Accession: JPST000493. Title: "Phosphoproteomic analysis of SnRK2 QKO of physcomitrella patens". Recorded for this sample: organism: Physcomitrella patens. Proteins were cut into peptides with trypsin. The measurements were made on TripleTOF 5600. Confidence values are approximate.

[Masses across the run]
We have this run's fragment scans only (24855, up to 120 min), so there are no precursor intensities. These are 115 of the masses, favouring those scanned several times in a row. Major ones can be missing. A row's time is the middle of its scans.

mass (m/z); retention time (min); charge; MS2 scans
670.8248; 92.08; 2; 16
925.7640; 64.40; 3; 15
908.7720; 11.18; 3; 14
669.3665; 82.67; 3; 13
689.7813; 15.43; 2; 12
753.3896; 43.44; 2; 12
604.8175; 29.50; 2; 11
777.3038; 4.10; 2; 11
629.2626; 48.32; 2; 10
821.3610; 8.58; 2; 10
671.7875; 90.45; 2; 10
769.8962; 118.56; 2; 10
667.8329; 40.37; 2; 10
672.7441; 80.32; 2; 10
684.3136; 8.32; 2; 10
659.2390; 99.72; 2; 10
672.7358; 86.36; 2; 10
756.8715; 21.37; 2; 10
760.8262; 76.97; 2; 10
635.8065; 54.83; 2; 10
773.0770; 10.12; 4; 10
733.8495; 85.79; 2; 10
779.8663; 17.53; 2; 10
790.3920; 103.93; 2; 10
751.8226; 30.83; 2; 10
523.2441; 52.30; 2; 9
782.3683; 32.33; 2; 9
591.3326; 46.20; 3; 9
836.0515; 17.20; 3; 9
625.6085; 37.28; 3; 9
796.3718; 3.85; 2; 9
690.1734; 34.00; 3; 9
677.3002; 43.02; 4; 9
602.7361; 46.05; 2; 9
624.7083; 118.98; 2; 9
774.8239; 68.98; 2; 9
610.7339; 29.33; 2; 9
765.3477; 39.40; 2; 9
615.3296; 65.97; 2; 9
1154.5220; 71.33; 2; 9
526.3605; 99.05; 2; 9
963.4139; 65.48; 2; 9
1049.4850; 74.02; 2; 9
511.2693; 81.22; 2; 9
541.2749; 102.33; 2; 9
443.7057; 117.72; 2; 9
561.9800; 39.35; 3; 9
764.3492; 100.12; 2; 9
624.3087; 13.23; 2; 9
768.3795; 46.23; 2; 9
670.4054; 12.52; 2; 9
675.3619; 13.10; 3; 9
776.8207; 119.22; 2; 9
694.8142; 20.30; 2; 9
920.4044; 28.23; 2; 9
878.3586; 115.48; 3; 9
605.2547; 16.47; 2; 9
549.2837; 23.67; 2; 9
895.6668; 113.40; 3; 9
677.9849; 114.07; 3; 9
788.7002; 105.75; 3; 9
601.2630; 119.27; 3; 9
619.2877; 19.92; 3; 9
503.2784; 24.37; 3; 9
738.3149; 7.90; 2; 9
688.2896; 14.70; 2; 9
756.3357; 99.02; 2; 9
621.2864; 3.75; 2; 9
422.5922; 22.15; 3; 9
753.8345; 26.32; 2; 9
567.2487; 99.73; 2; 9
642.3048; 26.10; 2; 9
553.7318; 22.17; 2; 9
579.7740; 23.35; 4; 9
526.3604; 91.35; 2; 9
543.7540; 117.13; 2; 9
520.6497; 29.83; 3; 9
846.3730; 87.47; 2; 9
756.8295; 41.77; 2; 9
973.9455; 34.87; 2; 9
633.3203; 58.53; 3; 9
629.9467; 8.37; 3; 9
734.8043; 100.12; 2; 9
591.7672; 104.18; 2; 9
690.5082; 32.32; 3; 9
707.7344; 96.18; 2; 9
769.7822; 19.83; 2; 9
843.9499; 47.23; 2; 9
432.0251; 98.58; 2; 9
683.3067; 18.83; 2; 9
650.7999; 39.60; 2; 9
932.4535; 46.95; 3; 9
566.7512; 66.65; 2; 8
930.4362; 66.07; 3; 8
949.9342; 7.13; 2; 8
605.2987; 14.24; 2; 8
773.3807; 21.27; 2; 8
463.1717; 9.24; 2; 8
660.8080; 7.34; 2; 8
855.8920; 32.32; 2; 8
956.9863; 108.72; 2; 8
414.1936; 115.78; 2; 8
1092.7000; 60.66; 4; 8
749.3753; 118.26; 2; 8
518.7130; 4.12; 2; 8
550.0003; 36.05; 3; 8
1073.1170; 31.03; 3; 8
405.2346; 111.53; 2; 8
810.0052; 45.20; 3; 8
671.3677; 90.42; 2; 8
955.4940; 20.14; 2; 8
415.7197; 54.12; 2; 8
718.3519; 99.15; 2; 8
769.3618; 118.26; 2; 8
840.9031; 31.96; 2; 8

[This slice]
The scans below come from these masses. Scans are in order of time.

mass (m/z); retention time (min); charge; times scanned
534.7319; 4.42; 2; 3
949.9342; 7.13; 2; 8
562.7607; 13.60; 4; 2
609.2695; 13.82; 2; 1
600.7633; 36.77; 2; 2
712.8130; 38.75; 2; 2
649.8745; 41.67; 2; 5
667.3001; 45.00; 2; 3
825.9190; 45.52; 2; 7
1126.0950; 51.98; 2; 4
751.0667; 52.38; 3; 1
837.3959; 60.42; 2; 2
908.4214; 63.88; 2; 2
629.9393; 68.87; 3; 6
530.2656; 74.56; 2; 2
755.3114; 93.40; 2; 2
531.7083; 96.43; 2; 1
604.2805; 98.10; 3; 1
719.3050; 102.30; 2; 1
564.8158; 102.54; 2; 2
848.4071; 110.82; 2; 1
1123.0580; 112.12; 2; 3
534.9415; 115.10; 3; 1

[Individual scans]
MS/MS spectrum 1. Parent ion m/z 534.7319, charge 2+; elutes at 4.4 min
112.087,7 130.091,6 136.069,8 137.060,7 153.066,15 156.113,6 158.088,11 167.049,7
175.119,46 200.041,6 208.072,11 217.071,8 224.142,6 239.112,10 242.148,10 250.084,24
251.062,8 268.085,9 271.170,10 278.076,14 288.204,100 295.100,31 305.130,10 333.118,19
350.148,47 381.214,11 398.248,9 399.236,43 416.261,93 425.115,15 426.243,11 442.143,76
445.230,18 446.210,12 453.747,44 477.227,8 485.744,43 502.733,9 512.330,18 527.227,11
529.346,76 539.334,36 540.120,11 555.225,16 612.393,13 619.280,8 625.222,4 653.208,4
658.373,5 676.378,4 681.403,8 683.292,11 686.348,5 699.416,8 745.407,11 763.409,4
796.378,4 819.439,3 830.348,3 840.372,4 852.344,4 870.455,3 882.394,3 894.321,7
Hits:
1) (pyro)-QNS(ph)M(ox)LQLR - 99%
Peak labels:
112.087,7 [immonium R-NH3] 130.091,6 [n/a] 136.069,8 [n/a] 137.060,7 [n/a] 153.066,15 [n/a] 156.113,6 [n/a] 158.088,11 [n/a] 167.049,7 [n/a]
175.119,46 [y1] 200.041,6 [n/a] 208.072,11 [b2-H2O] 217.071,8 [n/a] 224.142,6 [n/a] 239.112,10 [n/a] 242.148,10 [internal LQ] 250.084,24 [n/a]
251.062,8 [n/a] 268.085,9 [n/a] 271.170,10 [n/a] 278.076,14 [n/a] 288.204,100 [y2] 295.100,31 [b3-H3PO4] 305.130,10 [n/a] 333.118,19 [n/a]
350.148,47 [n/a] 381.214,11 [n/a] 398.248,9 [n/a] 399.236,43 [y3-NH3] 416.261,93 [y3] 425.115,15 [n/a] 426.243,11 [n/a] 442.143,76 [b4-H3PO4]
445.230,18 [n/a] 446.210,12 [n/a] 453.747,44 [n/a] 477.227,8 [n/a] 485.744,43 [precursor-H3PO4²⁺] 502.733,9 [precursor-CH4SO²⁺] 512.330,18 [n/a] 527.227,11 [n/a]
529.346,76 [y4] 539.334,36 [n/a] 540.120,11 [b4] 555.225,16 [b5-H3PO4] 612.393,13 [n/a] 619.280,8 [n/a] 625.222,4 [n/a] 653.208,4 [b5]
658.373,5 [n/a] 676.378,4 [y5] 681.403,8 [n/a] 683.292,11 [b6-H3PO4] 686.348,5 [n/a] 699.416,8 [n/a] 745.407,11 [y6-H3PO4] 763.409,4 [n/a]
796.378,4 [b7-H3PO4] 819.439,3 [n/a] 830.348,3 [b7-CH4SO] 840.372,4 [n/a] 852.344,4 [n/a] 870.455,3 [n/a] 882.394,3 [n/a] 894.321,7 [n/a]

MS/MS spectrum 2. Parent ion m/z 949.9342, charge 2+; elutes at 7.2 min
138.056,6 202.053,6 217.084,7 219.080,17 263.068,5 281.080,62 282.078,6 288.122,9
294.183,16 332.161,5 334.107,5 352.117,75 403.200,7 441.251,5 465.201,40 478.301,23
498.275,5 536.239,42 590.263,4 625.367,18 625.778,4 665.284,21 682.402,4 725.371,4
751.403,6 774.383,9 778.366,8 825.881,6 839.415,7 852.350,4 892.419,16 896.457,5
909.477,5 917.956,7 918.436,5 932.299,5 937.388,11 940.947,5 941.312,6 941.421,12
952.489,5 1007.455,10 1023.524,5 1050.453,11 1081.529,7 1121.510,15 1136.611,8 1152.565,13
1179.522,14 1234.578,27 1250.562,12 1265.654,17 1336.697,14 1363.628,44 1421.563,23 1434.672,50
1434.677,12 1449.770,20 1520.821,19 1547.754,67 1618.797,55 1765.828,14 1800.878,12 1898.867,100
Hits:
1) LAPPVFGS(ph)SANLEALAM(ox)D - 75%
2) LAPPVFGSS(ph)ANLEALAM(ox)D - 25%
Peak labels under the best match:
138.056,6 [n/a] 202.053,6 [n/a] 217.084,7 [y2-CH4SO] 219.080,17 [internal AM(ox)] 263.068,5 [y2-H2O] 281.080,62 [y2] 282.078,6 [n/a] 288.122,9 [y3-CH4SO]
294.183,16 [internal PPV] 332.161,5 [n/a] 334.107,5 [y3-H2O] 352.117,75 [y3] 403.200,7 [internal ALAM(ox)] 441.251,5 [internal PPVF] 465.201,40 [y4] 478.301,23 [b5]
498.275,5 [internal PPVFG] 536.239,42 [y5] 590.263,4 [n/a] 625.367,18 [b6] 625.778,4 [n/a] 665.284,21 [y6] 682.402,4 [b7] 725.371,4 [n/a]
751.403,6 [b8-H3PO4] 774.383,9 [n/a] 778.366,8 [y7] 825.881,6 [n/a] 839.415,7 [n/a] 852.350,4 [n/a] 892.419,16 [y8] 896.457,5 [n/a]
909.477,5 [b10-H3PO4] 917.956,7 [n/a] 918.436,5 [n/a] 932.299,5 [n/a] 937.388,11 [n/a] 940.947,5 [n/a] 941.312,6 [n/a] 941.421,12 [precursor-NH3²⁺]
952.489,5 [n/a] 1007.455,10 [b10] 1023.524,5 [b11-H3PO4] 1050.453,11 [n/a] 1081.529,7 [n/a] 1121.510,15 [b11] 1136.611,8 [b12-H3PO4] 1152.565,13 [n/a]
1179.522,14 [n/a] 1234.578,27 [b12] 1250.562,12 [n/a] 1265.654,17 [b13-H3PO4] 1336.697,14 [b14-H3PO4] 1363.628,44 [b13] 1421.563,23 [y13] 1434.672,50 [b14]
1434.677,12 [n/a] 1449.770,20 [b15-H3PO4] 1520.821,19 [b16-H3PO4] 1547.754,67 [b15] 1618.797,55 [b16] 1765.828,14 [b17] 1800.878,12 [n/a] 1898.867,100 [precursor]

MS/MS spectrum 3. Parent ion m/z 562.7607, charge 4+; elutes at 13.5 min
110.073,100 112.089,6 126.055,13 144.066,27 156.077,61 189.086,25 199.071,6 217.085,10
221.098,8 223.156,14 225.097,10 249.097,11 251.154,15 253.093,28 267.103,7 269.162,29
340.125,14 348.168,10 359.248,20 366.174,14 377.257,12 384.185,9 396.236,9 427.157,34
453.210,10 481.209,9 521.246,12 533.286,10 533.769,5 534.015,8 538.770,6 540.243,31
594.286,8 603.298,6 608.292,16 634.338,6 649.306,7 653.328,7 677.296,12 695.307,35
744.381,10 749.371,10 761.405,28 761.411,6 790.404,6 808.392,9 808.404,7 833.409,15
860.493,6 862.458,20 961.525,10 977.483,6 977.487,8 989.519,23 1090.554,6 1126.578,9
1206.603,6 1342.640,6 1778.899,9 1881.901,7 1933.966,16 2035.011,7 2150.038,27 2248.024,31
Hits:
1) DTGS(ph)IRHIDVEHLSSHDIH - 80%
2) DT(ph)GSIRHIDVEHLSSHDIH - 20%
Peak labels under the best match:
110.073,100 [immonium H] 112.089,6 [n/a] 126.055,13 [n/a] 144.066,27 [n/a] 156.077,61 [y1] 189.086,25 [a2] 199.071,6 [b2-H2O] 217.085,10 [b2]
221.098,8 [n/a] 223.156,14 [n/a] 225.097,10 [internal SH] 249.097,11 [n/a] 251.154,15 [n/a] 253.093,28 [internal HD] 267.103,7 [n/a] 269.162,29 [y2]
340.125,14 [internal SHD] 348.168,10 [n/a] 359.248,20 [n/a] 366.174,14 [y3-H2O] 377.257,12 [n/a] 384.185,9 [y3] 396.236,9 [n/a] 427.157,34 [internal SSHD]
453.210,10 [internal SHDI] 481.209,9 [n/a] 521.246,12 [y4] 533.286,10 [n/a] 533.769,5 [n/a] 534.015,8 [n/a] 538.770,6 [b10-H3PO4²⁺] 540.243,31 [n/a]
594.286,8 [n/a] 603.298,6 [b11-H3PO4²⁺] 608.292,16 [n/a] 634.338,6 [n/a] 649.306,7 [n/a] 653.328,7 [n/a] 677.296,12 [y6-H2O] 695.307,35 [y6]
744.381,10 [n/a] 749.371,10 [b7-H3PO4] 761.405,28 [n/a] 761.411,6 [n/a] 790.404,6 [n/a] 808.392,9 [y7] 808.404,7 [n/a] 833.409,15 [n/a]
860.493,6 [n/a] 862.458,20 [b8-H3PO4] 961.525,10 [n/a] 977.483,6 [b9-H3PO4] 977.487,8 [n/a] 989.519,23 [n/a] 1090.554,6 [n/a] 1126.578,9 [n/a]
1206.603,6 [n/a] 1342.640,6 [b12-H3PO4] 1778.899,9 [n/a] 1881.901,7 [b17-H3PO4] 1933.966,16 [y17-H3PO4] 2035.011,7 [y18-H3PO4] 2150.038,27 [n/a] 2248.024,31 [precursor]

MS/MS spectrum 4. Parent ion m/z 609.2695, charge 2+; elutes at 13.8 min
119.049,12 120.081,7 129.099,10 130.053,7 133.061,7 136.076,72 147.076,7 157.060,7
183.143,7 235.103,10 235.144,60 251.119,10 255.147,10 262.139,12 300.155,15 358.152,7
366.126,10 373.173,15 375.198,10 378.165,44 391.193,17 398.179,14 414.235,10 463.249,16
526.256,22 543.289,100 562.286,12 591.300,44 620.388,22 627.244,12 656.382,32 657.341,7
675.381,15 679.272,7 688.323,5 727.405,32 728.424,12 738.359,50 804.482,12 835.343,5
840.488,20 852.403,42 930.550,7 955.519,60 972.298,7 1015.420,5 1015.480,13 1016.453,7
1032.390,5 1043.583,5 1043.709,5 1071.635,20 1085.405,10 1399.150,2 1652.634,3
Hits:
1) SDYNFSIEDK - 99%
Peak labels:
119.049,12 [n/a] 120.081,7 [immonium F] 129.099,10 [n/a] 130.053,7 [n/a] 133.061,7 [n/a] 136.076,72 [immonium Y] 147.076,7 [n/a] 157.060,7 [n/a]
183.143,7 [n/a] 235.103,10 [n/a] 235.144,60 [n/a] 251.119,10 [n/a] 255.147,10 [n/a] 262.139,12 [y2] 300.155,15 [n/a] 358.152,7 [n/a]
366.126,10 [b3] 373.173,15 [y3-H2O] 375.198,10 [n/a] 378.165,44 [n/a] 391.193,17 [n/a] 398.179,14 [n/a] 414.235,10 [n/a] 463.249,16 [n/a]
526.256,22 [n/a] 543.289,100 [n/a] 562.286,12 [n/a] 591.300,44 [y5] 620.388,22 [n/a] 627.244,12 [b5] 656.382,32 [n/a] 657.341,7 [n/a]
675.381,15 [n/a] 679.272,7 [n/a] 688.323,5 [n/a] 727.405,32 [n/a] 728.424,12 [n/a] 738.359,50 [y6] 804.482,12 [n/a] 835.343,5 [n/a]
840.488,20 [n/a] 852.403,42 [y7] 930.550,7 [n/a] 955.519,60 [n/a] 972.298,7 [n/a] 1015.420,5 [n/a] 1015.480,13 [y8] 1016.453,7 [n/a]
1032.390,5 [n/a] 1043.583,5 [n/a] 1043.709,5 [n/a] 1071.635,20 [n/a] 1085.405,10 [n/a] 1399.150,2 [n/a] 1652.634,3 [n/a]
Another precursor seems to contribute: YVDIAIPANNK (2+), giving y3 (375.198), b3 (378.165), y5 (543.289), b5 (562.286), y7 (727.405), y8 (840.488), y9 (955.519)

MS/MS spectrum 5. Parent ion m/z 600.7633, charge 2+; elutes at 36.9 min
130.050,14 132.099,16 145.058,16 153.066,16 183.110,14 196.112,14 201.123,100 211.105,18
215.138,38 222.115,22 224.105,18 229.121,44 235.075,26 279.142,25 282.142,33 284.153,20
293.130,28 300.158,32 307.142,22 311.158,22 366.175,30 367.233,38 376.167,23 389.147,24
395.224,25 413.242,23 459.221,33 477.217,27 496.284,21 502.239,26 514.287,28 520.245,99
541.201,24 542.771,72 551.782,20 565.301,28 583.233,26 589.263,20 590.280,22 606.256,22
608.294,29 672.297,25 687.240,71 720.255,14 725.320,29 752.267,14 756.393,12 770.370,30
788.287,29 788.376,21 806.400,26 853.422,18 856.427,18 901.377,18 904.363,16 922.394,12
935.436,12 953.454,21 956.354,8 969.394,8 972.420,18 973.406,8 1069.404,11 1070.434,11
Hits:
1) EVALTS(ph)PGSM(ox)L - 95%
Peak labels:
130.050,14 [n/a] 132.099,16 [n/a] 145.058,16 [n/a] 153.066,16 [n/a] 183.110,14 [n/a] 196.112,14 [n/a] 201.123,100 [a2] 211.105,18 [b2-H2O]
215.138,38 [y2-CH4SO] 222.115,22 [n/a] 224.105,18 [n/a] 229.121,44 [b2] 235.075,26 [internal SM(ox)] 279.142,25 [y2] 282.142,33 [b3-H2O] 284.153,20 [n/a]
293.130,28 [n/a] 300.158,32 [b3] 307.142,22 [n/a] 311.158,22 [n/a] 366.175,30 [y3] 367.233,38 [n/a] 376.167,23 [n/a] 389.147,24 [n/a]
395.224,25 [b4-H2O] 413.242,23 [b4] 459.221,33 [n/a] 477.217,27 [n/a] 496.284,21 [b5-H2O] 502.239,26 [y5-H2O] 514.287,28 [b5] 520.245,99 [y5]
541.201,24 [n/a] 542.771,72 [n/a] 551.782,20 [precursor-H3PO4²⁺] 565.301,28 [n/a] 583.233,26 [n/a] 589.263,20 [y6-H3PO4] 590.280,22 [n/a] 606.256,22 [n/a]
608.294,29 [n/a] 672.297,25 [n/a] 687.240,71 [y6] 720.255,14 [n/a] 725.320,29 [n/a] 752.267,14 [n/a] 756.393,12 [n/a] 770.370,30 [n/a]
788.287,29 [y7] 788.376,21 [n/a] 806.400,26 [n/a] 853.422,18 [n/a] 856.427,18 [n/a] 901.377,18 [y8] 904.363,16 [b9-H2O] 922.394,12 [b9]
935.436,12 [n/a] 953.454,21 [n/a] 956.354,8 [n/a] 969.394,8 [n/a] 972.420,18 [y9] 973.406,8 [n/a] 1069.404,11 [n/a] 1070.434,11 [n/a]

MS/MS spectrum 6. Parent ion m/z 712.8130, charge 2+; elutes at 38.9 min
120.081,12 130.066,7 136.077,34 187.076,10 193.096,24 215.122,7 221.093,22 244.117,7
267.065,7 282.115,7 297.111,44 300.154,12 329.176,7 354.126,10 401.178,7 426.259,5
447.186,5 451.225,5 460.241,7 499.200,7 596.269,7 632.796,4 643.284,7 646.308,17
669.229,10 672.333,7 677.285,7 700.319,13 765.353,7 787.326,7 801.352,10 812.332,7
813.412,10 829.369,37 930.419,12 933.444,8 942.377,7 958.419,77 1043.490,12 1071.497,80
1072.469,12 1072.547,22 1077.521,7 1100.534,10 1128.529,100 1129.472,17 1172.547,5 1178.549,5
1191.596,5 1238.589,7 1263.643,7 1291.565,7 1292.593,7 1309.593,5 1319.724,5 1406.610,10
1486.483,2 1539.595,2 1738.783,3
Hits:
1) DAEDRLEELGYD - 99%
Peak labels:
120.081,12 [n/a] 130.066,7 [n/a] 136.077,34 [immonium Y] 187.076,10 [n/a] 193.096,24 [internal GY-CO] 215.122,7 [n/a] 221.093,22 [internal GY] 244.117,7 [n/a]
267.065,7 [n/a] 282.115,7 [n/a] 297.111,44 [y2] 300.154,12 [internal ELG] 329.176,7 [n/a] 354.126,10 [y3] 401.178,7 [internal EDR] 426.259,5 [n/a]
447.186,5 [n/a] 451.225,5 [n/a] 460.241,7 [n/a] 499.200,7 [n/a] 596.269,7 [n/a] 632.796,4 [n/a] 643.284,7 [n/a] 646.308,17 [n/a]
669.229,10 [n/a] 672.333,7 [a6] 677.285,7 [n/a] 700.319,13 [b6] 765.353,7 [n/a] 787.326,7 [n/a] 801.352,10 [n/a] 812.332,7 [b7-NH3]
813.412,10 [n/a] 829.369,37 [b7] 930.419,12 [a8] 933.444,8 [n/a] 942.377,7 [n/a] 958.419,77 [b8] 1043.490,12 [n/a] 1071.497,80 [b9]
1072.469,12 [n/a] 1072.547,22 [n/a] 1077.521,7 [n/a] 1100.534,10 [n/a] 1128.529,100 [b10] 1129.472,17 [n/a] 1172.547,5 [n/a] 1178.549,5 [n/a]
1191.596,5 [n/a] 1238.589,7 [n/a] 1263.643,7 [n/a] 1291.565,7 [b11] 1292.593,7 [n/a] 1309.593,5 [y11] 1319.724,5 [n/a] 1406.610,10 [n/a]
1486.483,2 [n/a] 1539.595,2 [n/a] 1738.783,3 [n/a]

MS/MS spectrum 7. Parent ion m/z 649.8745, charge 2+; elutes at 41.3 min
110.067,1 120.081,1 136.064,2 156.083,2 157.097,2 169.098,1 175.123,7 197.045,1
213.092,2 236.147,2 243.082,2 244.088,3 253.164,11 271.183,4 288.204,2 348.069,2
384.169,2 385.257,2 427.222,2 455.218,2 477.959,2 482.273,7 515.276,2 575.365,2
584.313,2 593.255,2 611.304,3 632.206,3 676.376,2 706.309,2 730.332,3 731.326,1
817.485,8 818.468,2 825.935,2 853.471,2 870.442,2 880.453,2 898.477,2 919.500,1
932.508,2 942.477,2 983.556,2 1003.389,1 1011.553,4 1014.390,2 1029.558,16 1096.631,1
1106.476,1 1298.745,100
Hits:
1) IRPDEISSIIR - 99%
Peak labels:
110.067,1 [n/a] 120.081,1 [n/a] 136.064,2 [n/a] 156.083,2 [n/a] 157.097,2 [n/a] 169.098,1 [n/a] 175.123,7 [n/a] 197.045,1 [n/a]
213.092,2 [n/a] 236.147,2 [n/a] 243.082,2 [n/a] 244.088,3 [n/a] 253.164,11 [b2-NH3] 271.183,4 [n/a] 288.204,2 [y2] 348.069,2 [n/a]
384.169,2 [n/a] 385.257,2 [n/a] 427.222,2 [n/a] 455.218,2 [internal PDEI] 477.959,2 [n/a] 482.273,7 [b4] 515.276,2 [y9²⁺] 575.365,2 [n/a]
584.313,2 [n/a] 593.255,2 [n/a] 611.304,3 [n/a] 632.206,3 [n/a] 676.376,2 [n/a] 706.309,2 [n/a] 730.332,3 [n/a] 731.326,1 [n/a]
817.485,8 [y7] 818.468,2 [n/a] 825.935,2 [n/a] 853.471,2 [n/a] 870.442,2 [n/a] 880.453,2 [b8-H2O] 898.477,2 [b8] 919.500,1 [n/a]
932.508,2 [y8] 942.477,2 [n/a] 983.556,2 [a9] 1003.389,1 [n/a] 1011.553,4 [b9] 1014.390,2 [n/a] 1029.558,16 [y9] 1096.631,1 [n/a]
1106.476,1 [n/a] 1298.745,100 [precursor]

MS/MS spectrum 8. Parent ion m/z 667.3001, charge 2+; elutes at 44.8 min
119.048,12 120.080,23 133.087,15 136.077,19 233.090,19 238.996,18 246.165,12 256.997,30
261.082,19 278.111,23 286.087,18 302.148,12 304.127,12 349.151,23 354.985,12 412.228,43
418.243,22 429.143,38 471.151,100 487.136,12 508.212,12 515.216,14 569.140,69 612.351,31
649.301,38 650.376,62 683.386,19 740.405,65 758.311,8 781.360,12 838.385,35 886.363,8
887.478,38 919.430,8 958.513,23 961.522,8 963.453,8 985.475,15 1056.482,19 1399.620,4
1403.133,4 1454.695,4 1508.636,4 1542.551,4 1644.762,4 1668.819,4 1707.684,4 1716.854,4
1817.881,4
Hits:
1) YNAFGASLPS(ph)AR - 95%
Peak labels:
119.048,12 [n/a] 120.080,23 [immonium F] 133.087,15 [n/a] 136.077,19 [immonium Y] 233.090,19 [n/a] 238.996,18 [n/a] 246.165,12 [n/a] 256.997,30 [n/a]
261.082,19 [n/a] 278.111,23 [b2] 286.087,18 [n/a] 302.148,12 [n/a] 304.127,12 [n/a] 349.151,23 [b3] 354.985,12 [n/a] 412.228,43 [y4-H3PO4]
418.243,22 [n/a] 429.143,38 [n/a] 471.151,100 [n/a] 487.136,12 [n/a] 508.212,12 [n/a] 515.216,14 [n/a] 569.140,69 [n/a] 612.351,31 [y6-H3PO4]
649.301,38 [n/a] 650.376,62 [n/a] 683.386,19 [y7-H3PO4] 740.405,65 [y8-H3PO4] 758.311,8 [n/a] 781.360,12 [y7] 838.385,35 [y8] 886.363,8 [n/a]
887.478,38 [y9-H3PO4] 919.430,8 [n/a] 958.513,23 [y10-H3PO4] 961.522,8 [n/a] 963.453,8 [n/a] 985.475,15 [n/a] 1056.482,19 [y10] 1399.620,4 [n/a]
1403.133,4 [n/a] 1454.695,4 [n/a] 1508.636,4 [n/a] 1542.551,4 [n/a] 1644.762,4 [n/a] 1668.819,4 [n/a] 1707.684,4 [n/a] 1716.854,4 [n/a]
1817.881,4 [n/a]

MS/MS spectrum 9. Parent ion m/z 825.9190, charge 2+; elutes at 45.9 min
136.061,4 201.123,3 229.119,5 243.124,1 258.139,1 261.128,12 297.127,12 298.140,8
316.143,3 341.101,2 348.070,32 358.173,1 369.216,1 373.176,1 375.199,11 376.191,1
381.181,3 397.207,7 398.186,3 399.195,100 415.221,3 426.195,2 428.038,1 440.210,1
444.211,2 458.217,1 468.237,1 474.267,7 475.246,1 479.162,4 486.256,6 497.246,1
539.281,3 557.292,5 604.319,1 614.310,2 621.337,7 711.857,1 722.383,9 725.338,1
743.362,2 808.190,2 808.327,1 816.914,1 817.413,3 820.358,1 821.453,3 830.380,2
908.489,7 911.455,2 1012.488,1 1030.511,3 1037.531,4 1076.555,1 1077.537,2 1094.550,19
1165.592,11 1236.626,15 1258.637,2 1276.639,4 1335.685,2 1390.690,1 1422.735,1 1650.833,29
Hits:
1) DISVAAGESVTFVNNK - 99%
Peak labels:
136.061,4 [n/a] 201.123,3 [a2] 229.119,5 [b2] 243.124,1 [n/a] 258.139,1 [n/a] 261.128,12 [n/a] 297.127,12 [n/a] 298.140,8 [b3-H2O]
316.143,3 [n/a] 341.101,2 [n/a] 348.070,32 [n/a] 358.173,1 [y3-NH3] 369.216,1 [n/a] 373.176,1 [n/a] 375.199,11 [y3] 376.191,1 [n/a]
381.181,3 [n/a] 397.207,7 [b4-H2O] 398.186,3 [n/a] 399.195,100 [n/a] 415.221,3 [b4] 426.195,2 [n/a] 428.038,1 [n/a] 440.210,1 [n/a]
444.211,2 [n/a] 458.217,1 [n/a] 468.237,1 [b5-H2O] 474.267,7 [y4] 475.246,1 [n/a] 479.162,4 [n/a] 486.256,6 [b5] 497.246,1 [n/a]
539.281,3 [b6-H2O] 557.292,5 [b6] 604.319,1 [y5-NH3] 614.310,2 [b7] 621.337,7 [y5] 711.857,1 [y14²⁺] 722.383,9 [y6] 725.338,1 [b8-H2O]
743.362,2 [b8] 808.190,2 [n/a] 808.327,1 [n/a] 816.914,1 [precursor-H2O²⁺] 817.413,3 [precursor-NH3²⁺] 820.358,1 [n/a] 821.453,3 [y7] 830.380,2 [b9]
908.489,7 [y8] 911.455,2 [b10-H2O] 1012.488,1 [b11-H2O] 1030.511,3 [b11] 1037.531,4 [y9] 1076.555,1 [y10-H2O] 1077.537,2 [y10-NH3] 1094.550,19 [y10]
1165.592,11 [y11] 1236.626,15 [y12] 1258.637,2 [b13-H2O] 1276.639,4 [b13] 1335.685,2 [y13] 1390.690,1 [b14] 1422.735,1 [y14] 1650.833,29 [precursor]

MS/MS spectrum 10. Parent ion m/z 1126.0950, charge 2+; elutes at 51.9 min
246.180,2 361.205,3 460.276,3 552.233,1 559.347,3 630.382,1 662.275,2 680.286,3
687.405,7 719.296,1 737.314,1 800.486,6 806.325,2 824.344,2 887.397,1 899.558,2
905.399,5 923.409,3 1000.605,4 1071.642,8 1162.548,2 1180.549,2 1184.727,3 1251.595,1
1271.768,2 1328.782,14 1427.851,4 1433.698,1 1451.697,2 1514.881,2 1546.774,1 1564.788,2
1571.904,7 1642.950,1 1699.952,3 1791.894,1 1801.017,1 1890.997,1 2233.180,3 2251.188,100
Hits:
1) STDFTGAGSVGSIATVIGAVVDVK - 99%
Peak labels:
246.180,2 [y2] 361.205,3 [y3] 460.276,3 [y4] 552.233,1 [b5] 559.347,3 [y5] 630.382,1 [y6] 662.275,2 [b7-H2O] 680.286,3 [b7]
687.405,7 [y7] 719.296,1 [b8-H2O] 737.314,1 [b8] 800.486,6 [y8] 806.325,2 [b9-H2O] 824.344,2 [b9] 887.397,1 [n/a] 899.558,2 [y9]
905.399,5 [b10-H2O] 923.409,3 [b10] 1000.605,4 [y10] 1071.642,8 [y11] 1162.548,2 [b13-H2O] 1180.549,2 [b13] 1184.727,3 [y12] 1251.595,1 [b14]
1271.768,2 [y13] 1328.782,14 [y14] 1427.851,4 [y15] 1433.698,1 [b16-H2O] 1451.697,2 [b16] 1514.881,2 [y16] 1546.774,1 [b17-H2O] 1564.788,2 [b17]
1571.904,7 [y17] 1642.950,1 [y18] 1699.952,3 [y19] 1791.894,1 [b20] 1801.017,1 [y20] 1890.997,1 [b21] 2233.180,3 [n/a] 2251.188,100 [precursor]

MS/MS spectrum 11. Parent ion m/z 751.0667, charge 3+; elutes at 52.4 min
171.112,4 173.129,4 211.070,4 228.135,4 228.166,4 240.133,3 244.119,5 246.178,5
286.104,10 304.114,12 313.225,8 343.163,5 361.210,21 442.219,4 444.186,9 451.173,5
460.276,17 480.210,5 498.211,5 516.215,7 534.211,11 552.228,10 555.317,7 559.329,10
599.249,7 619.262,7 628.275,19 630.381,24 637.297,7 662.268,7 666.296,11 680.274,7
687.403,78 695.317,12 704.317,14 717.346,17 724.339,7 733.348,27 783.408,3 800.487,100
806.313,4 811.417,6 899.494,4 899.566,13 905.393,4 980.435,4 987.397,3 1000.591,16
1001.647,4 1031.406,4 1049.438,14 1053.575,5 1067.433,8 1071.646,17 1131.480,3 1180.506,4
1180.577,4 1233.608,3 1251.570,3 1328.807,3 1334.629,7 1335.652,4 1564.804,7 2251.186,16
Same neutral mass as scan 10, in a different charge state. The peaks in common include that scan's y3, y4, y6, y7, y8, y9, y10 and y11.
Hits:
1) STDFTGAGSVGSIATVIGAVVDVK - 99%
Peak labels:
171.112,4 [internal IG] 173.129,4 [n/a] 211.070,4 [n/a] 228.135,4 [internal GAV] 228.166,4 [n/a] 240.133,3 [n/a] 244.119,5 [n/a] 246.178,5 [y2]
286.104,10 [b3-H2O] 304.114,12 [b3] 313.225,8 [n/a] 343.163,5 [n/a] 361.210,21 [y3] 442.219,4 [n/a] 444.186,9 [n/a] 451.173,5 [n/a]
460.276,17 [y4] 480.210,5 [n/a] 498.211,5 [n/a] 516.215,7 [n/a] 534.211,11 [b5-H2O] 552.228,10 [b5] 555.317,7 [n/a] 559.329,10 [n/a]
599.249,7 [n/a] 619.262,7 [n/a] 628.275,19 [n/a] 630.381,24 [y6] 637.297,7 [n/a] 662.268,7 [b7-H2O] 666.296,11 [n/a] 680.274,7 [n/a]
687.403,78 [y7] 695.317,12 [n/a] 704.317,14 [n/a] 717.346,17 [n/a] 724.339,7 [n/a] 733.348,27 [n/a] 783.408,3 [n/a] 800.487,100 [y8]
806.313,4 [n/a] 811.417,6 [n/a] 899.494,4 [n/a] 899.566,13 [y9] 905.393,4 [b10-H2O] 980.435,4 [b11] 987.397,3 [n/a] 1000.591,16 [y10]
1001.647,4 [n/a] 1031.406,4 [n/a] 1049.438,14 [b12-H2O] 1053.575,5 [n/a] 1067.433,8 [n/a] 1071.646,17 [y11] 1131.480,3 [n/a] 1180.506,4 [n/a]
1180.577,4 [n/a] 1233.608,3 [n/a] 1251.570,3 [b14] 1328.807,3 [n/a] 1334.629,7 [b15-H2O] 1335.652,4 [n/a] 1564.804,7 [b17] 2251.186,16 [precursor]

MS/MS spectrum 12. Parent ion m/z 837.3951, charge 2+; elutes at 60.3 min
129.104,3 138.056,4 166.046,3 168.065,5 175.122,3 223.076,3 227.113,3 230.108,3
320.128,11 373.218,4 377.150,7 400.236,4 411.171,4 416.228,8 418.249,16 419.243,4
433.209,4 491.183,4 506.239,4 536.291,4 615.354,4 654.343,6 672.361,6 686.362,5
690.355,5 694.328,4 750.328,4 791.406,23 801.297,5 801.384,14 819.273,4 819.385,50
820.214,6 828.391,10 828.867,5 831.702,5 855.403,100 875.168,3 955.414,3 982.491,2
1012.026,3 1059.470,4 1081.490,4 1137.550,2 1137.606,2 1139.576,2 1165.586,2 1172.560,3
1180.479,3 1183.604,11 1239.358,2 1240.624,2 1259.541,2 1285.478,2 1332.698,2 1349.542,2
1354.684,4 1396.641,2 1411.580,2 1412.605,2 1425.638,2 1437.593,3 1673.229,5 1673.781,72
Hits:
1) TLAESLGM(ox)PPGLGGGPGM(ox) - 95%
Peak labels:
129.104,3 [n/a] 138.056,4 [n/a] 166.046,3 [n/a] 168.065,5 [n/a] 175.122,3 [n/a] 223.076,3 [y2] 227.113,3 [n/a] 230.108,3 [n/a]
320.128,11 [y3] 373.218,4 [n/a] 377.150,7 [y4] 400.236,4 [n/a] 411.171,4 [n/a] 416.228,8 [n/a] 418.249,16 [n/a] 419.243,4 [n/a]
433.209,4 [n/a] 491.183,4 [y6] 506.239,4 [n/a] 536.291,4 [n/a] 615.354,4 [n/a] 654.343,6 [b7-H2O] 672.361,6 [b7] 686.362,5 [n/a]
690.355,5 [n/a] 694.328,4 [n/a] 750.328,4 [n/a] 791.406,23 [y10-CH4SO] 801.297,5 [n/a] 801.384,14 [b8-H2O] 819.273,4 [n/a] 819.385,50 [b8]
820.214,6 [n/a] 828.391,10 [precursor-H2O²⁺] 828.867,5 [n/a] 831.702,5 [n/a] 855.403,100 [y10] 875.168,3 [n/a] 955.414,3 [n/a] 982.491,2 [n/a]
1012.026,3 [n/a] 1059.470,4 [y12] 1081.490,4 [n/a] 1137.550,2 [n/a] 1137.606,2 [n/a] 1139.576,2 [n/a] 1165.586,2 [b12-H2O] 1172.560,3 [y13]
1180.479,3 [n/a] 1183.604,11 [b12] 1239.358,2 [n/a] 1240.624,2 [b13] 1259.541,2 [n/a] 1285.478,2 [n/a] 1332.698,2 [n/a] 1349.542,2 [n/a]
1354.684,4 [b15] 1396.641,2 [n/a] 1411.580,2 [n/a] 1412.605,2 [n/a] 1425.638,2 [n/a] 1437.593,3 [n/a] 1673.229,5 [n/a] 1673.781,72 [precursor]

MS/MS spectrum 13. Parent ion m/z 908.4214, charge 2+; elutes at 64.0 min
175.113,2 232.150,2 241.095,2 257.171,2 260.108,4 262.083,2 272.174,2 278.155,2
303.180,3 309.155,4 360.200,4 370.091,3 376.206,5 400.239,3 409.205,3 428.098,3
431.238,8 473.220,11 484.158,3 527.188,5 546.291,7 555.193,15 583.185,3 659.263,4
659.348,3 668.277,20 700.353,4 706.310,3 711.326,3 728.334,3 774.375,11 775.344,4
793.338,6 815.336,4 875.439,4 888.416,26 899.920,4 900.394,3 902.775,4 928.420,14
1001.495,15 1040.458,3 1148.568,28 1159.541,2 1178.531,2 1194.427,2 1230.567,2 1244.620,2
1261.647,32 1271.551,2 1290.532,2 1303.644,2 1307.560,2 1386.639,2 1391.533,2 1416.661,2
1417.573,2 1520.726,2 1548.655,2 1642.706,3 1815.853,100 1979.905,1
Hits:
1) GKM(ox)C(triox)ALFINDLDAGAGR - 75%
Peak labels:
175.113,2 [n/a] 232.150,2 [n/a] 241.095,2 [n/a] 257.171,2 [n/a] 260.108,4 [n/a] 262.083,2 [n/a] 272.174,2 [n/a] 278.155,2 [n/a]
303.180,3 [y3] 309.155,4 [n/a] 360.200,4 [y4] 370.091,3 [n/a] 376.206,5 [n/a] 400.239,3 [n/a] 409.205,3 [n/a] 428.098,3 [n/a]
431.238,8 [y5] 473.220,11 [n/a] 484.158,3 [b4] 527.188,5 [n/a] 546.291,7 [n/a] 555.193,15 [b5] 583.185,3 [n/a] 659.263,4 [n/a]
659.348,3 [y7] 668.277,20 [b6] 700.353,4 [n/a] 706.310,3 [n/a] 711.326,3 [n/a] 728.334,3 [n/a] 774.375,11 [y8] 775.344,4 [n/a]
793.338,6 [n/a] 815.336,4 [b7] 875.439,4 [n/a] 888.416,26 [y9] 899.920,4 [precursor-NH3²⁺] 900.394,3 [n/a] 902.775,4 [n/a] 928.420,14 [b8]
1001.495,15 [y10] 1040.458,3 [n/a] 1148.568,28 [y11] 1159.541,2 [n/a] 1178.531,2 [n/a] 1194.427,2 [n/a] 1230.567,2 [n/a] 1244.620,2 [y12-NH3]
1261.647,32 [y12] 1271.551,2 [n/a] 1290.532,2 [n/a] 1303.644,2 [n/a] 1307.560,2 [n/a] 1386.639,2 [n/a] 1391.533,2 [n/a] 1416.661,2 [n/a]
1417.573,2 [n/a] 1520.726,2 [n/a] 1548.655,2 [n/a] 1642.706,3 [n/a] 1815.853,100 [n/a] 1979.905,1 [n/a]

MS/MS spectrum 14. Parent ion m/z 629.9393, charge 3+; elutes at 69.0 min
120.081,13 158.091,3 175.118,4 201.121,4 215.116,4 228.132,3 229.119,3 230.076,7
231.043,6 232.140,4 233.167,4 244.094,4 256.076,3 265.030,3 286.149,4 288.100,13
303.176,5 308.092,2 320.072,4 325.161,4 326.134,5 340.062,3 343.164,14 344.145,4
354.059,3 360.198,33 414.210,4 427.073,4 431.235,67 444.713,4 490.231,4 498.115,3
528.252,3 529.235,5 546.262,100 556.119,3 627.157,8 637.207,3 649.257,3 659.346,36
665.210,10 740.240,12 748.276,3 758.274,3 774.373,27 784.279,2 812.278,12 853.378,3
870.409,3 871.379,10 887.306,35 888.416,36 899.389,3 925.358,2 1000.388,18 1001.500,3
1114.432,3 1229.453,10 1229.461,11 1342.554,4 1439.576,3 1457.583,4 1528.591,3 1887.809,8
Hits:
1) M(ox)C(gsh)ALFINDLDAGAGR - 90%
Peak labels:
120.081,13 [immonium F] 158.091,3 [y1-NH3] 175.118,4 [y1] 201.121,4 [n/a] 215.116,4 [y2-NH3] 228.132,3 [internal IN] 229.119,3 [internal DL] 230.076,7 [internal ND]
231.043,6 [n/a] 232.140,4 [y2] 233.167,4 [n/a] 244.094,4 [internal DAG] 256.076,3 [n/a] 265.030,3 [n/a] 286.149,4 [y3-NH3] 288.100,13 [n/a]
303.176,5 [y3] 308.092,2 [n/a] 320.072,4 [n/a] 325.161,4 [n/a] 326.134,5 [n/a] 340.062,3 [n/a] 343.164,14 [internal IND] 344.145,4 [internal DLD]
354.059,3 [n/a] 360.198,33 [y4] 414.210,4 [y5-NH3] 427.073,4 [n/a] 431.235,67 [y5] 444.713,4 [y9²⁺] 490.231,4 [internal FIND] 498.115,3 [n/a]
528.252,3 [y6-H2O] 529.235,5 [y6-NH3] 546.262,100 [y6] 556.119,3 [b2] 627.157,8 [b3] 637.207,3 [n/a] 649.257,3 [n/a] 659.346,36 [y7]
665.210,10 [n/a] 740.240,12 [b4] 748.276,3 [n/a] 758.274,3 [n/a] 774.373,27 [y8] 784.279,2 [n/a] 812.278,12 [n/a] 853.378,3 [n/a]
870.409,3 [y9-H2O] 871.379,10 [n/a] 887.306,35 [b5] 888.416,36 [y9] 899.389,3 [n/a] 925.358,2 [n/a] 1000.388,18 [b6] 1001.500,3 [y10]
1114.432,3 [b7] 1229.453,10 [n/a] 1229.461,11 [b8] 1342.554,4 [b9] 1439.576,3 [n/a] 1457.583,4 [b10] 1528.591,3 [n/a] 1887.809,8 [precursor]

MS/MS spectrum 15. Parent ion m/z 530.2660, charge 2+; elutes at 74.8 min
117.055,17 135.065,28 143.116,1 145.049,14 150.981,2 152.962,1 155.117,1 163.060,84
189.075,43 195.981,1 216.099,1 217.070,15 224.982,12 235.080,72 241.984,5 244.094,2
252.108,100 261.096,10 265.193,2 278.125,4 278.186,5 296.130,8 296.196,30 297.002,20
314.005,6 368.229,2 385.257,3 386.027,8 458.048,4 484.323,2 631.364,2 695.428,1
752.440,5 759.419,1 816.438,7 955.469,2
Hits:
1) NEGGAM(ox)VPLR - 90%
Peak labels:
117.055,17 [n/a] 135.065,28 [n/a] 143.116,1 [n/a] 145.049,14 [n/a] 150.981,2 [n/a] 152.962,1 [n/a] 155.117,1 [n/a] 163.060,84 [n/a]
189.075,43 [n/a] 195.981,1 [n/a] 216.099,1 [a2] 217.070,15 [n/a] 224.982,12 [n/a] 235.080,72 [n/a] 241.984,5 [n/a] 244.094,2 [b2]
252.108,100 [n/a] 261.096,10 [n/a] 265.193,2 [n/a] 278.125,4 [n/a] 278.186,5 [n/a] 296.130,8 [n/a] 296.196,30 [n/a] 297.002,20 [n/a]
314.005,6 [n/a] 368.229,2 [y3-NH3] 385.257,3 [y3] 386.027,8 [n/a] 458.048,4 [n/a] 484.323,2 [y4] 631.364,2 [y5] 695.428,1 [n/a]
752.440,5 [y8-CH4SO] 759.419,1 [y7] 816.438,7 [y8] 955.469,2 [n/a]

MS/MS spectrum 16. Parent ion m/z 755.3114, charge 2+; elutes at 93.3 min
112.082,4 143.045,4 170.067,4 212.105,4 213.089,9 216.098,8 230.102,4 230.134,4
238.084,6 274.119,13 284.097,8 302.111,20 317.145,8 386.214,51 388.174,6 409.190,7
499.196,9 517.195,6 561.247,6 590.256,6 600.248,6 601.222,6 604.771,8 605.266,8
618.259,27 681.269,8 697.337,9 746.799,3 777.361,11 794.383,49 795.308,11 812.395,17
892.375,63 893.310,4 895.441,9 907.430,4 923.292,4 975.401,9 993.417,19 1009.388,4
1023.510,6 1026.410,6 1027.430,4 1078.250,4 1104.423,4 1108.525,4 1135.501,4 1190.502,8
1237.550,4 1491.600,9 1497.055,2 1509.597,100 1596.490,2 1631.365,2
Hits:
1) DWSQTPNGGT(ph)PGGR - 99%
Peak labels:
112.082,4 [n/a] 143.045,4 [n/a] 170.067,4 [n/a] 212.105,4 [n/a] 213.089,9 [n/a] 216.098,8 [internal SQ] 230.102,4 [n/a] 230.134,4 [n/a]
238.084,6 [n/a] 274.119,13 [a2] 284.097,8 [n/a] 302.111,20 [b2] 317.145,8 [internal SQT] 386.214,51 [y4] 388.174,6 [n/a] 409.190,7 [n/a]
499.196,9 [b4-H2O] 517.195,6 [b4] 561.247,6 [y11²⁺] 590.256,6 [a5] 600.248,6 [b5-H2O] 601.222,6 [b5-NH3] 604.771,8 [n/a] 605.266,8 [n/a]
618.259,27 [b5] 681.269,8 [y7] 697.337,9 [y8-H3PO4] 746.799,3 [precursor-NH3²⁺] 777.361,11 [n/a] 794.383,49 [y9-H3PO4] 795.308,11 [y8] 812.395,17 [n/a]
892.375,63 [y9] 893.310,4 [n/a] 895.441,9 [y10-H3PO4] 907.430,4 [n/a] 923.292,4 [n/a] 975.401,9 [y10-H2O] 993.417,19 [y10] 1009.388,4 [n/a]
1023.510,6 [y11-H3PO4] 1026.410,6 [b10-H3PO4] 1027.430,4 [n/a] 1078.250,4 [n/a] 1104.423,4 [n/a] 1108.525,4 [n/a] 1135.501,4 [n/a] 1190.502,8 [y12-H2O]
1237.550,4 [n/a] 1491.600,9 [n/a] 1497.055,2 [n/a] 1509.597,100 [n/a] 1596.490,2 [n/a] 1631.365,2 [n/a]

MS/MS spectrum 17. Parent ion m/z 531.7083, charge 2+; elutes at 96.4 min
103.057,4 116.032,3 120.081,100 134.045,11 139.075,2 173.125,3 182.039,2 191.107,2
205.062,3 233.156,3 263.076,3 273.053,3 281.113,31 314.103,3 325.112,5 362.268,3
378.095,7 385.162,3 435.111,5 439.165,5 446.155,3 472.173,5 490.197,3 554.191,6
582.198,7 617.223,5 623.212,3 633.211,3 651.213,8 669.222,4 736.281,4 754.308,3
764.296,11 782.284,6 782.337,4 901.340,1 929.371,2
Hits:
1) DDM(ox)GFSLFD - 99%
Peak labels:
103.057,4 [n/a] 116.032,3 [y1-H2O] 120.081,100 [immonium F] 134.045,11 [y1] 139.075,2 [n/a] 173.125,3 [n/a] 182.039,2 [n/a] 191.107,2 [n/a]
205.062,3 [internal M(ox)G] 233.156,3 [n/a] 263.076,3 [n/a] 273.053,3 [n/a] 281.113,31 [y2] 314.103,3 [n/a] 325.112,5 [n/a] 362.268,3 [n/a]
378.095,7 [b3] 385.162,3 [n/a] 435.111,5 [b4] 439.165,5 [internal M(ox)GFS] 446.155,3 [n/a] 472.173,5 [n/a] 490.197,3 [n/a] 554.191,6 [a5]
582.198,7 [b5] 617.223,5 [n/a] 623.212,3 [n/a] 633.211,3 [n/a] 651.213,8 [b6-H2O] 669.222,4 [b6] 736.281,4 [n/a] 754.308,3 [n/a]
764.296,11 [b7-H2O] 782.284,6 [n/a] 782.337,4 [n/a] 901.340,1 [n/a] 929.371,2 [b8]

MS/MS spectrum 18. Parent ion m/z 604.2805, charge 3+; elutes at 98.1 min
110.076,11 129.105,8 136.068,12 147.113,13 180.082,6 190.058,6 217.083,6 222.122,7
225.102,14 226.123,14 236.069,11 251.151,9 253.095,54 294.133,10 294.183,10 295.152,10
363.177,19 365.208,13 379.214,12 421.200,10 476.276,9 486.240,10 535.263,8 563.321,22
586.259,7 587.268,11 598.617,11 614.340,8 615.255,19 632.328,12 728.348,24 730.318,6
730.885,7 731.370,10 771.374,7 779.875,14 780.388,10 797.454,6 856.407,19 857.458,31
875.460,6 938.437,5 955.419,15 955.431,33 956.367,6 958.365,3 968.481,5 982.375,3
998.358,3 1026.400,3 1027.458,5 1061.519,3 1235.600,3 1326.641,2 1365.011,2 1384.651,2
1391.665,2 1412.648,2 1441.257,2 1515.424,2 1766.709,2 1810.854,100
Hits:
1) DHPQHLQPQS(ph)PTAFK - 99%
Peak labels:
110.076,11 [n/a] 129.105,8 [n/a] 136.068,12 [n/a] 147.113,13 [y1] 180.082,6 [n/a] 190.058,6 [n/a] 217.083,6 [n/a] 222.122,7 [n/a]
225.102,14 [n/a] 226.123,14 [n/a] 236.069,11 [n/a] 251.151,9 [internal HL] 253.095,54 [b2] 294.133,10 [n/a] 294.183,10 [y2] 295.152,10 [n/a]
363.177,19 [internal HPQ] 365.208,13 [n/a] 379.214,12 [n/a] 421.200,10 [n/a] 476.276,9 [n/a] 486.240,10 [n/a] 535.263,8 [n/a] 563.321,22 [y5]
586.259,7 [n/a] 587.268,11 [n/a] 598.617,11 [n/a] 614.340,8 [n/a] 615.255,19 [n/a] 632.328,12 [n/a] 728.348,24 [b6] 730.318,6 [y6]
730.885,7 [y13-H3PO4²⁺] 731.370,10 [n/a] 771.374,7 [n/a] 779.875,14 [y13²⁺] 780.388,10 [n/a] 797.454,6 [n/a] 856.407,19 [b7] 857.458,31 [y8-H3PO4]
875.460,6 [n/a] 938.437,5 [n/a] 955.419,15 [n/a] 955.431,33 [y8] 956.367,6 [n/a] 958.365,3 [n/a] 968.481,5 [n/a] 982.375,3 [n/a]
998.358,3 [n/a] 1026.400,3 [n/a] 1027.458,5 [n/a] 1061.519,3 [n/a] 1235.600,3 [n/a] 1326.641,2 [n/a] 1365.011,2 [n/a] 1384.651,2 [n/a]
1391.665,2 [n/a] 1412.648,2 [n/a] 1441.257,2 [n/a] 1515.424,2 [n/a] 1766.709,2 [n/a] 1810.854,100 [n/a]

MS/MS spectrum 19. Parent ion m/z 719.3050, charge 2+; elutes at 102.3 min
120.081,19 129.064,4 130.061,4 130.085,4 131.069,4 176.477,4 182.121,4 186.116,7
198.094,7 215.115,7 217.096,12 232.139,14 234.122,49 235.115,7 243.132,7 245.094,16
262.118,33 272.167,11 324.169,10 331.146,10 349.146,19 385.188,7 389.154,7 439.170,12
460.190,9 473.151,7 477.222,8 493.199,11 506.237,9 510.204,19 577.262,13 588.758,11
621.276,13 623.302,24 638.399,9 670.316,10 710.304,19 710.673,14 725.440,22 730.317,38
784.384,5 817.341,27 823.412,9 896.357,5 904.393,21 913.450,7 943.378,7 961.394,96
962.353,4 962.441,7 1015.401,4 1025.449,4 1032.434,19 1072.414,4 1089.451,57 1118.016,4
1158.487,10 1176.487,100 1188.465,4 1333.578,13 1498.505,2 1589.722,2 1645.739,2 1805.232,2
Hits:
1) NFSGAGSSGYYDGR - 99%
Peak labels:
120.081,19 [immonium F] 129.064,4 [internal GA] 130.061,4 [n/a] 130.085,4 [n/a] 131.069,4 [n/a] 176.477,4 [n/a] 182.121,4 [n/a] 186.116,7 [n/a]
198.094,7 [n/a] 215.115,7 [y2-NH3] 217.096,12 [n/a] 232.139,14 [y2] 234.122,49 [a2] 235.115,7 [n/a] 243.132,7 [n/a] 245.094,16 [b2-NH3]
262.118,33 [b2] 272.167,11 [n/a] 324.169,10 [n/a] 331.146,10 [b3-H2O] 349.146,19 [b3] 385.188,7 [n/a] 389.154,7 [n/a] 439.170,12 [n/a]
460.190,9 [b5-NH3] 473.151,7 [n/a] 477.222,8 [n/a] 493.199,11 [y4-NH3] 506.237,9 [n/a] 510.204,19 [n/a] 577.262,13 [n/a] 588.758,11 [y12²⁺]
621.276,13 [n/a] 623.302,24 [n/a] 638.399,9 [n/a] 670.316,10 [n/a] 710.304,19 [precursor-H2O²⁺] 710.673,14 [n/a] 725.440,22 [n/a] 730.317,38 [y6]
784.384,5 [n/a] 817.341,27 [y7] 823.412,9 [n/a] 896.357,5 [n/a] 904.393,21 [y8] 913.450,7 [n/a] 943.378,7 [y9-H2O] 961.394,96 [y9]
962.353,4 [n/a] 962.441,7 [n/a] 1015.401,4 [y10-NH3] 1025.449,4 [n/a] 1032.434,19 [y10] 1072.414,4 [y11-NH3] 1089.451,57 [y11] 1118.016,4 [n/a]
1158.487,10 [y12-H2O] 1176.487,100 [y12] 1188.465,4 [b12-H2O] 1333.578,13 [n/a] 1498.505,2 [n/a] 1589.722,2 [n/a] 1645.739,2 [n/a] 1805.232,2 [n/a]

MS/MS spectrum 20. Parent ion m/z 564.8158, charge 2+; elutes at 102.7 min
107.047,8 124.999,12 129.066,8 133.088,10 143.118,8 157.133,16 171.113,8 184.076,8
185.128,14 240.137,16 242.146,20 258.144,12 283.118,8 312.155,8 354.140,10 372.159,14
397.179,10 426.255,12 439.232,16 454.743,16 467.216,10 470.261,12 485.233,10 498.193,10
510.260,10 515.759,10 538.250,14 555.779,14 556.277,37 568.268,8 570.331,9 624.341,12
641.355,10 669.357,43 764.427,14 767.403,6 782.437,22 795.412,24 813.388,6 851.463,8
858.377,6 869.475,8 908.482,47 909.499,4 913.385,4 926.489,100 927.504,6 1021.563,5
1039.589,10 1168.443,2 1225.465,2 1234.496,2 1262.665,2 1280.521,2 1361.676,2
Hits:
1) LAGAAGDILSGLA - 99%
Peak labels:
107.047,8 [n/a] 124.999,12 [n/a] 129.066,8 [internal AG] 133.088,10 [n/a] 143.118,8 [internal GL-CO] 157.133,16 [a2] 171.113,8 [internal GL] 184.076,8 [n/a]
185.128,14 [b2] 240.137,16 [internal LSG-H2O] 242.146,20 [b3] 258.144,12 [internal LSG] 283.118,8 [n/a] 312.155,8 [n/a] 354.140,10 [n/a] 372.159,14 [n/a]
397.179,10 [n/a] 426.255,12 [n/a] 439.232,16 [n/a] 454.743,16 [n/a] 467.216,10 [n/a] 470.261,12 [n/a] 485.233,10 [n/a] 498.193,10 [n/a]
510.260,10 [n/a] 515.759,10 [n/a] 538.250,14 [n/a] 555.779,14 [n/a] 556.277,37 [b7] 568.268,8 [n/a] 570.331,9 [n/a] 624.341,12 [n/a]
641.355,10 [n/a] 669.357,43 [b8] 764.427,14 [b9-H2O] 767.403,6 [n/a] 782.437,22 [b9] 795.412,24 [n/a] 813.388,6 [n/a] 851.463,8 [b10-H2O]
858.377,6 [n/a] 869.475,8 [b10] 908.482,47 [b11-H2O] 909.499,4 [n/a] 913.385,4 [n/a] 926.489,100 [b11] 927.504,6 [n/a] 1021.563,5 [b12-H2O]
1039.589,10 [b12] 1168.443,2 [n/a] 1225.465,2 [n/a] 1234.496,2 [n/a] 1262.665,2 [n/a] 1280.521,2 [n/a] 1361.676,2 [n/a]

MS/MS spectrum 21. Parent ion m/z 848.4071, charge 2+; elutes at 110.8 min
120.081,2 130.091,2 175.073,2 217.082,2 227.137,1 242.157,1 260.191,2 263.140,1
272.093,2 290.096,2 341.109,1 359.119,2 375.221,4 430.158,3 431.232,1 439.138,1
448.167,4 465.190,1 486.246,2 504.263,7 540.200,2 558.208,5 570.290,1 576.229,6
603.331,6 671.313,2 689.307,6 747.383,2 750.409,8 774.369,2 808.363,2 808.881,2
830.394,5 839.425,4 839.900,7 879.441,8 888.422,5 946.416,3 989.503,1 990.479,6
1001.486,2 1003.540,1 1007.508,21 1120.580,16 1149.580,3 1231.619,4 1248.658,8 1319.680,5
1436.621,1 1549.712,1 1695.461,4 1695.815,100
Hits:
1) SDSSAQIQEFVEDLK - 99%
Peak labels:
120.081,2 [immonium F] 130.091,2 [n/a] 175.073,2 [a2] 217.082,2 [n/a] 227.137,1 [n/a] 242.157,1 [n/a] 260.191,2 [n/a] 263.140,1 [n/a]
272.093,2 [b3-H2O] 290.096,2 [b3] 341.109,1 [n/a] 359.119,2 [b4-H2O] 375.221,4 [y3] 430.158,3 [b5-H2O] 431.232,1 [n/a] 439.138,1 [n/a]
448.167,4 [b5] 465.190,1 [n/a] 486.246,2 [n/a] 504.263,7 [y4] 540.200,2 [n/a] 558.208,5 [b6-H2O] 570.290,1 [n/a] 576.229,6 [b6]
603.331,6 [y5] 671.313,2 [b7-H2O] 689.307,6 [b7] 747.383,2 [y13²⁺] 750.409,8 [y6] 774.369,2 [n/a] 808.363,2 [n/a] 808.881,2 [n/a]
830.394,5 [n/a] 839.425,4 [n/a] 839.900,7 [precursor-NH3²⁺] 879.441,8 [y7] 888.422,5 [n/a] 946.416,3 [b9] 989.503,1 [y8-H2O] 990.479,6 [y8-NH3]
1001.486,2 [n/a] 1003.540,1 [n/a] 1007.508,21 [y8] 1120.580,16 [y9] 1149.580,3 [n/a] 1231.619,4 [y10-NH3] 1248.658,8 [y10] 1319.680,5 [y11]
1436.621,1 [b13] 1549.712,1 [b14] 1695.461,4 [n/a] 1695.815,100 [precursor]

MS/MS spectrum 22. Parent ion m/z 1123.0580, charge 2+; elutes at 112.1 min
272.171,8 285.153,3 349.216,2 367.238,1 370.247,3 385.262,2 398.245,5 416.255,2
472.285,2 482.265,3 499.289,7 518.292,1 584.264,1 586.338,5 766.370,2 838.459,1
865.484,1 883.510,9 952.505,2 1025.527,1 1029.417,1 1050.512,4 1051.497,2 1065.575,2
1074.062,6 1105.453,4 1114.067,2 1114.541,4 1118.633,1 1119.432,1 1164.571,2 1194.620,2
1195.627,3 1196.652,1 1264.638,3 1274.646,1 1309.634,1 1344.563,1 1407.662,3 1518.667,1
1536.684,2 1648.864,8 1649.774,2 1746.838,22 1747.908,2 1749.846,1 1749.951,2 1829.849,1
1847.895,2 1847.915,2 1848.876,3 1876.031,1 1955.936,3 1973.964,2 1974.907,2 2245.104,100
Hits:
1) AVNITPLEDELS(ph)PSINSIPR - 98%
Peak labels:
272.171,8 [y2] 285.153,3 [b3] 349.216,2 [n/a] 367.238,1 [n/a] 370.247,3 [a4] 385.262,2 [y3] 398.245,5 [b4] 416.255,2 [n/a]
472.285,2 [y4] 482.265,3 [b5-NH3] 499.289,7 [b5] 518.292,1 [n/a] 584.264,1 [n/a] 586.338,5 [y5] 766.370,2 [n/a] 838.459,1 [b8]
865.484,1 [y8-H2O] 883.510,9 [y8] 952.505,2 [y9-H3PO4] 1025.527,1 [n/a] 1029.417,1 [n/a] 1050.512,4 [y9] 1051.497,2 [n/a] 1065.575,2 [n/a]
1074.062,6 [precursor-H3PO4²⁺] 1105.453,4 [n/a] 1114.067,2 [precursor-H2O²⁺] 1114.541,4 [precursor-NH3²⁺] 1118.633,1 [n/a] 1119.432,1 [n/a] 1164.571,2 [n/a] 1194.620,2 [n/a]
1195.627,3 [b11] 1196.652,1 [n/a] 1264.638,3 [b12-H3PO4] 1274.646,1 [y11-H2O] 1309.634,1 [n/a] 1344.563,1 [n/a] 1407.662,3 [y12] 1518.667,1 [y13-H2O]
1536.684,2 [y13] 1648.864,8 [y15-H3PO4] 1649.774,2 [y14] 1746.838,22 [y15] 1747.908,2 [n/a] 1749.846,1 [n/a] 1749.951,2 [n/a] 1829.849,1 [y16-H2O]
1847.895,2 [y16] 1847.915,2 [n/a] 1848.876,3 [n/a] 1876.031,1 [n/a] 1955.936,3 [b18-H2O] 1973.964,2 [b18] 1974.907,2 [n/a] 2245.104,100 [n/a]

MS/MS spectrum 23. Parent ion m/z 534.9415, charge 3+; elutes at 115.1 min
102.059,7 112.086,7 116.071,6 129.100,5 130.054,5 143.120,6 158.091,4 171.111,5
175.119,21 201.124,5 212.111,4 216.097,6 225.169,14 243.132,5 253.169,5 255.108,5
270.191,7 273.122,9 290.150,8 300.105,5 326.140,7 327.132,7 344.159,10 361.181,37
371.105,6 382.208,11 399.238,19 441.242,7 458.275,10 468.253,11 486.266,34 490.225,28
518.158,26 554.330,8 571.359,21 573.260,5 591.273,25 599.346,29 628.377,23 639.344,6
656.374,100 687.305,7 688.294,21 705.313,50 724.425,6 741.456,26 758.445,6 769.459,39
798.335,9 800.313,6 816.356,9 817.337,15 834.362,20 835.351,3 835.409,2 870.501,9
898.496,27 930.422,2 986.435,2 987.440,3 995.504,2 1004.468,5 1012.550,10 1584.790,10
Hits:
1) RLESIGLENTEAN(deam)R - 99%
Peak labels:
102.059,7 [n/a] 112.086,7 [immonium R-NH3] 116.071,6 [n/a] 129.100,5 [n/a] 130.054,5 [n/a] 143.120,6 [internal IG-CO] 158.091,4 [y1-NH3] 171.111,5 [internal IG]
175.119,21 [y1] 201.124,5 [internal SI] 212.111,4 [n/a] 216.097,6 [internal NT] 225.169,14 [n/a] 243.132,5 [internal LE] 253.169,5 [b2-NH3] 255.108,5 [n/a]
270.191,7 [b2] 273.122,9 [y2-NH3] 290.150,8 [y2] 300.105,5 [n/a] 326.140,7 [n/a] 327.132,7 [n/a] 344.159,10 [y3-NH3] 361.181,37 [y3]
371.105,6 [n/a] 382.208,11 [b3-NH3] 399.238,19 [b3] 441.242,7 [b8-NH3²⁺] 458.275,10 [a4] 468.253,11 [b4-H2O] 486.266,34 [b4] 490.225,28 [y4]
518.158,26 [n/a] 554.330,8 [n/a] 571.359,21 [a5] 573.260,5 [y5-H2O] 591.273,25 [y5] 599.346,29 [b5] 628.377,23 [a6] 639.344,6 [b6-NH3]
656.374,100 [b6] 687.305,7 [y6-H2O] 688.294,21 [y6-NH3] 705.313,50 [y6] 724.425,6 [n/a] 741.456,26 [a7] 758.445,6 [n/a] 769.459,39 [b7]
798.335,9 [n/a] 800.313,6 [n/a] 816.356,9 [y7-H2O] 817.337,15 [y7-NH3] 834.362,20 [y7] 835.351,3 [n/a] 835.409,2 [n/a] 870.501,9 [a8]
898.496,27 [b8] 930.422,2 [y8-NH3] 986.435,2 [y9-H2O] 987.440,3 [y9-NH3] 995.504,2 [b9-NH3] 1004.468,5 [y9] 1012.550,10 [b9] 1584.790,10 [n/a]

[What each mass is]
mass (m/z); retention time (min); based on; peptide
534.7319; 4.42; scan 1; (pyro)-QNS(ph)M(ox)LQLR
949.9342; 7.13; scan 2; LAPPVFGS(ph)SANLEALAM(ox)D (site uncertain)
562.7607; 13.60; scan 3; DTGS(ph)IRHIDVEHLSSHDIH (site uncertain)
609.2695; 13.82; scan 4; SDYNFSIEDK
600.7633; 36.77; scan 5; EVALTS(ph)PGSM(ox)L
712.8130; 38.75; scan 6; DAEDRLEELGYD
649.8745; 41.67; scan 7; IRPDEISSIIR
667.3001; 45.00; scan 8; YNAFGASLPS(ph)AR
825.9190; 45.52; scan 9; DISVAAGESVTFVNNK
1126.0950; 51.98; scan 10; STDFTGAGSVGSIATVIGAVVDVK
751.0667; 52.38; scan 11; STDFTGAGSVGSIATVIGAVVDVK
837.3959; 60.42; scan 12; TLAESLGM(ox)PPGLGGGPGM(ox)
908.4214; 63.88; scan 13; GKM(ox)C(triox)ALFINDLDAGAGR (uncertain)
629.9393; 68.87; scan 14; M(ox)C(gsh)ALFINDLDAGAGR
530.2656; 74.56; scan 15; NEGGAM(ox)VPLR
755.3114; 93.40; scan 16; DWSQTPNGGT(ph)PGGR
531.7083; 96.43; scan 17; DDM(ox)GFSLFD
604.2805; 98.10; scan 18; DHPQHLQPQS(ph)PTAFK
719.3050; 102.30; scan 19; NFSGAGSSGYYDGR
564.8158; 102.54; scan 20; LAGAAGDILSGLA
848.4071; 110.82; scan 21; SDSSAQIQEFVEDLK
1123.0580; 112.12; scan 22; AVNITPLEDELS(ph)PSINSIPR
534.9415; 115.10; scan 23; RLESIGLENTEAN(deam)R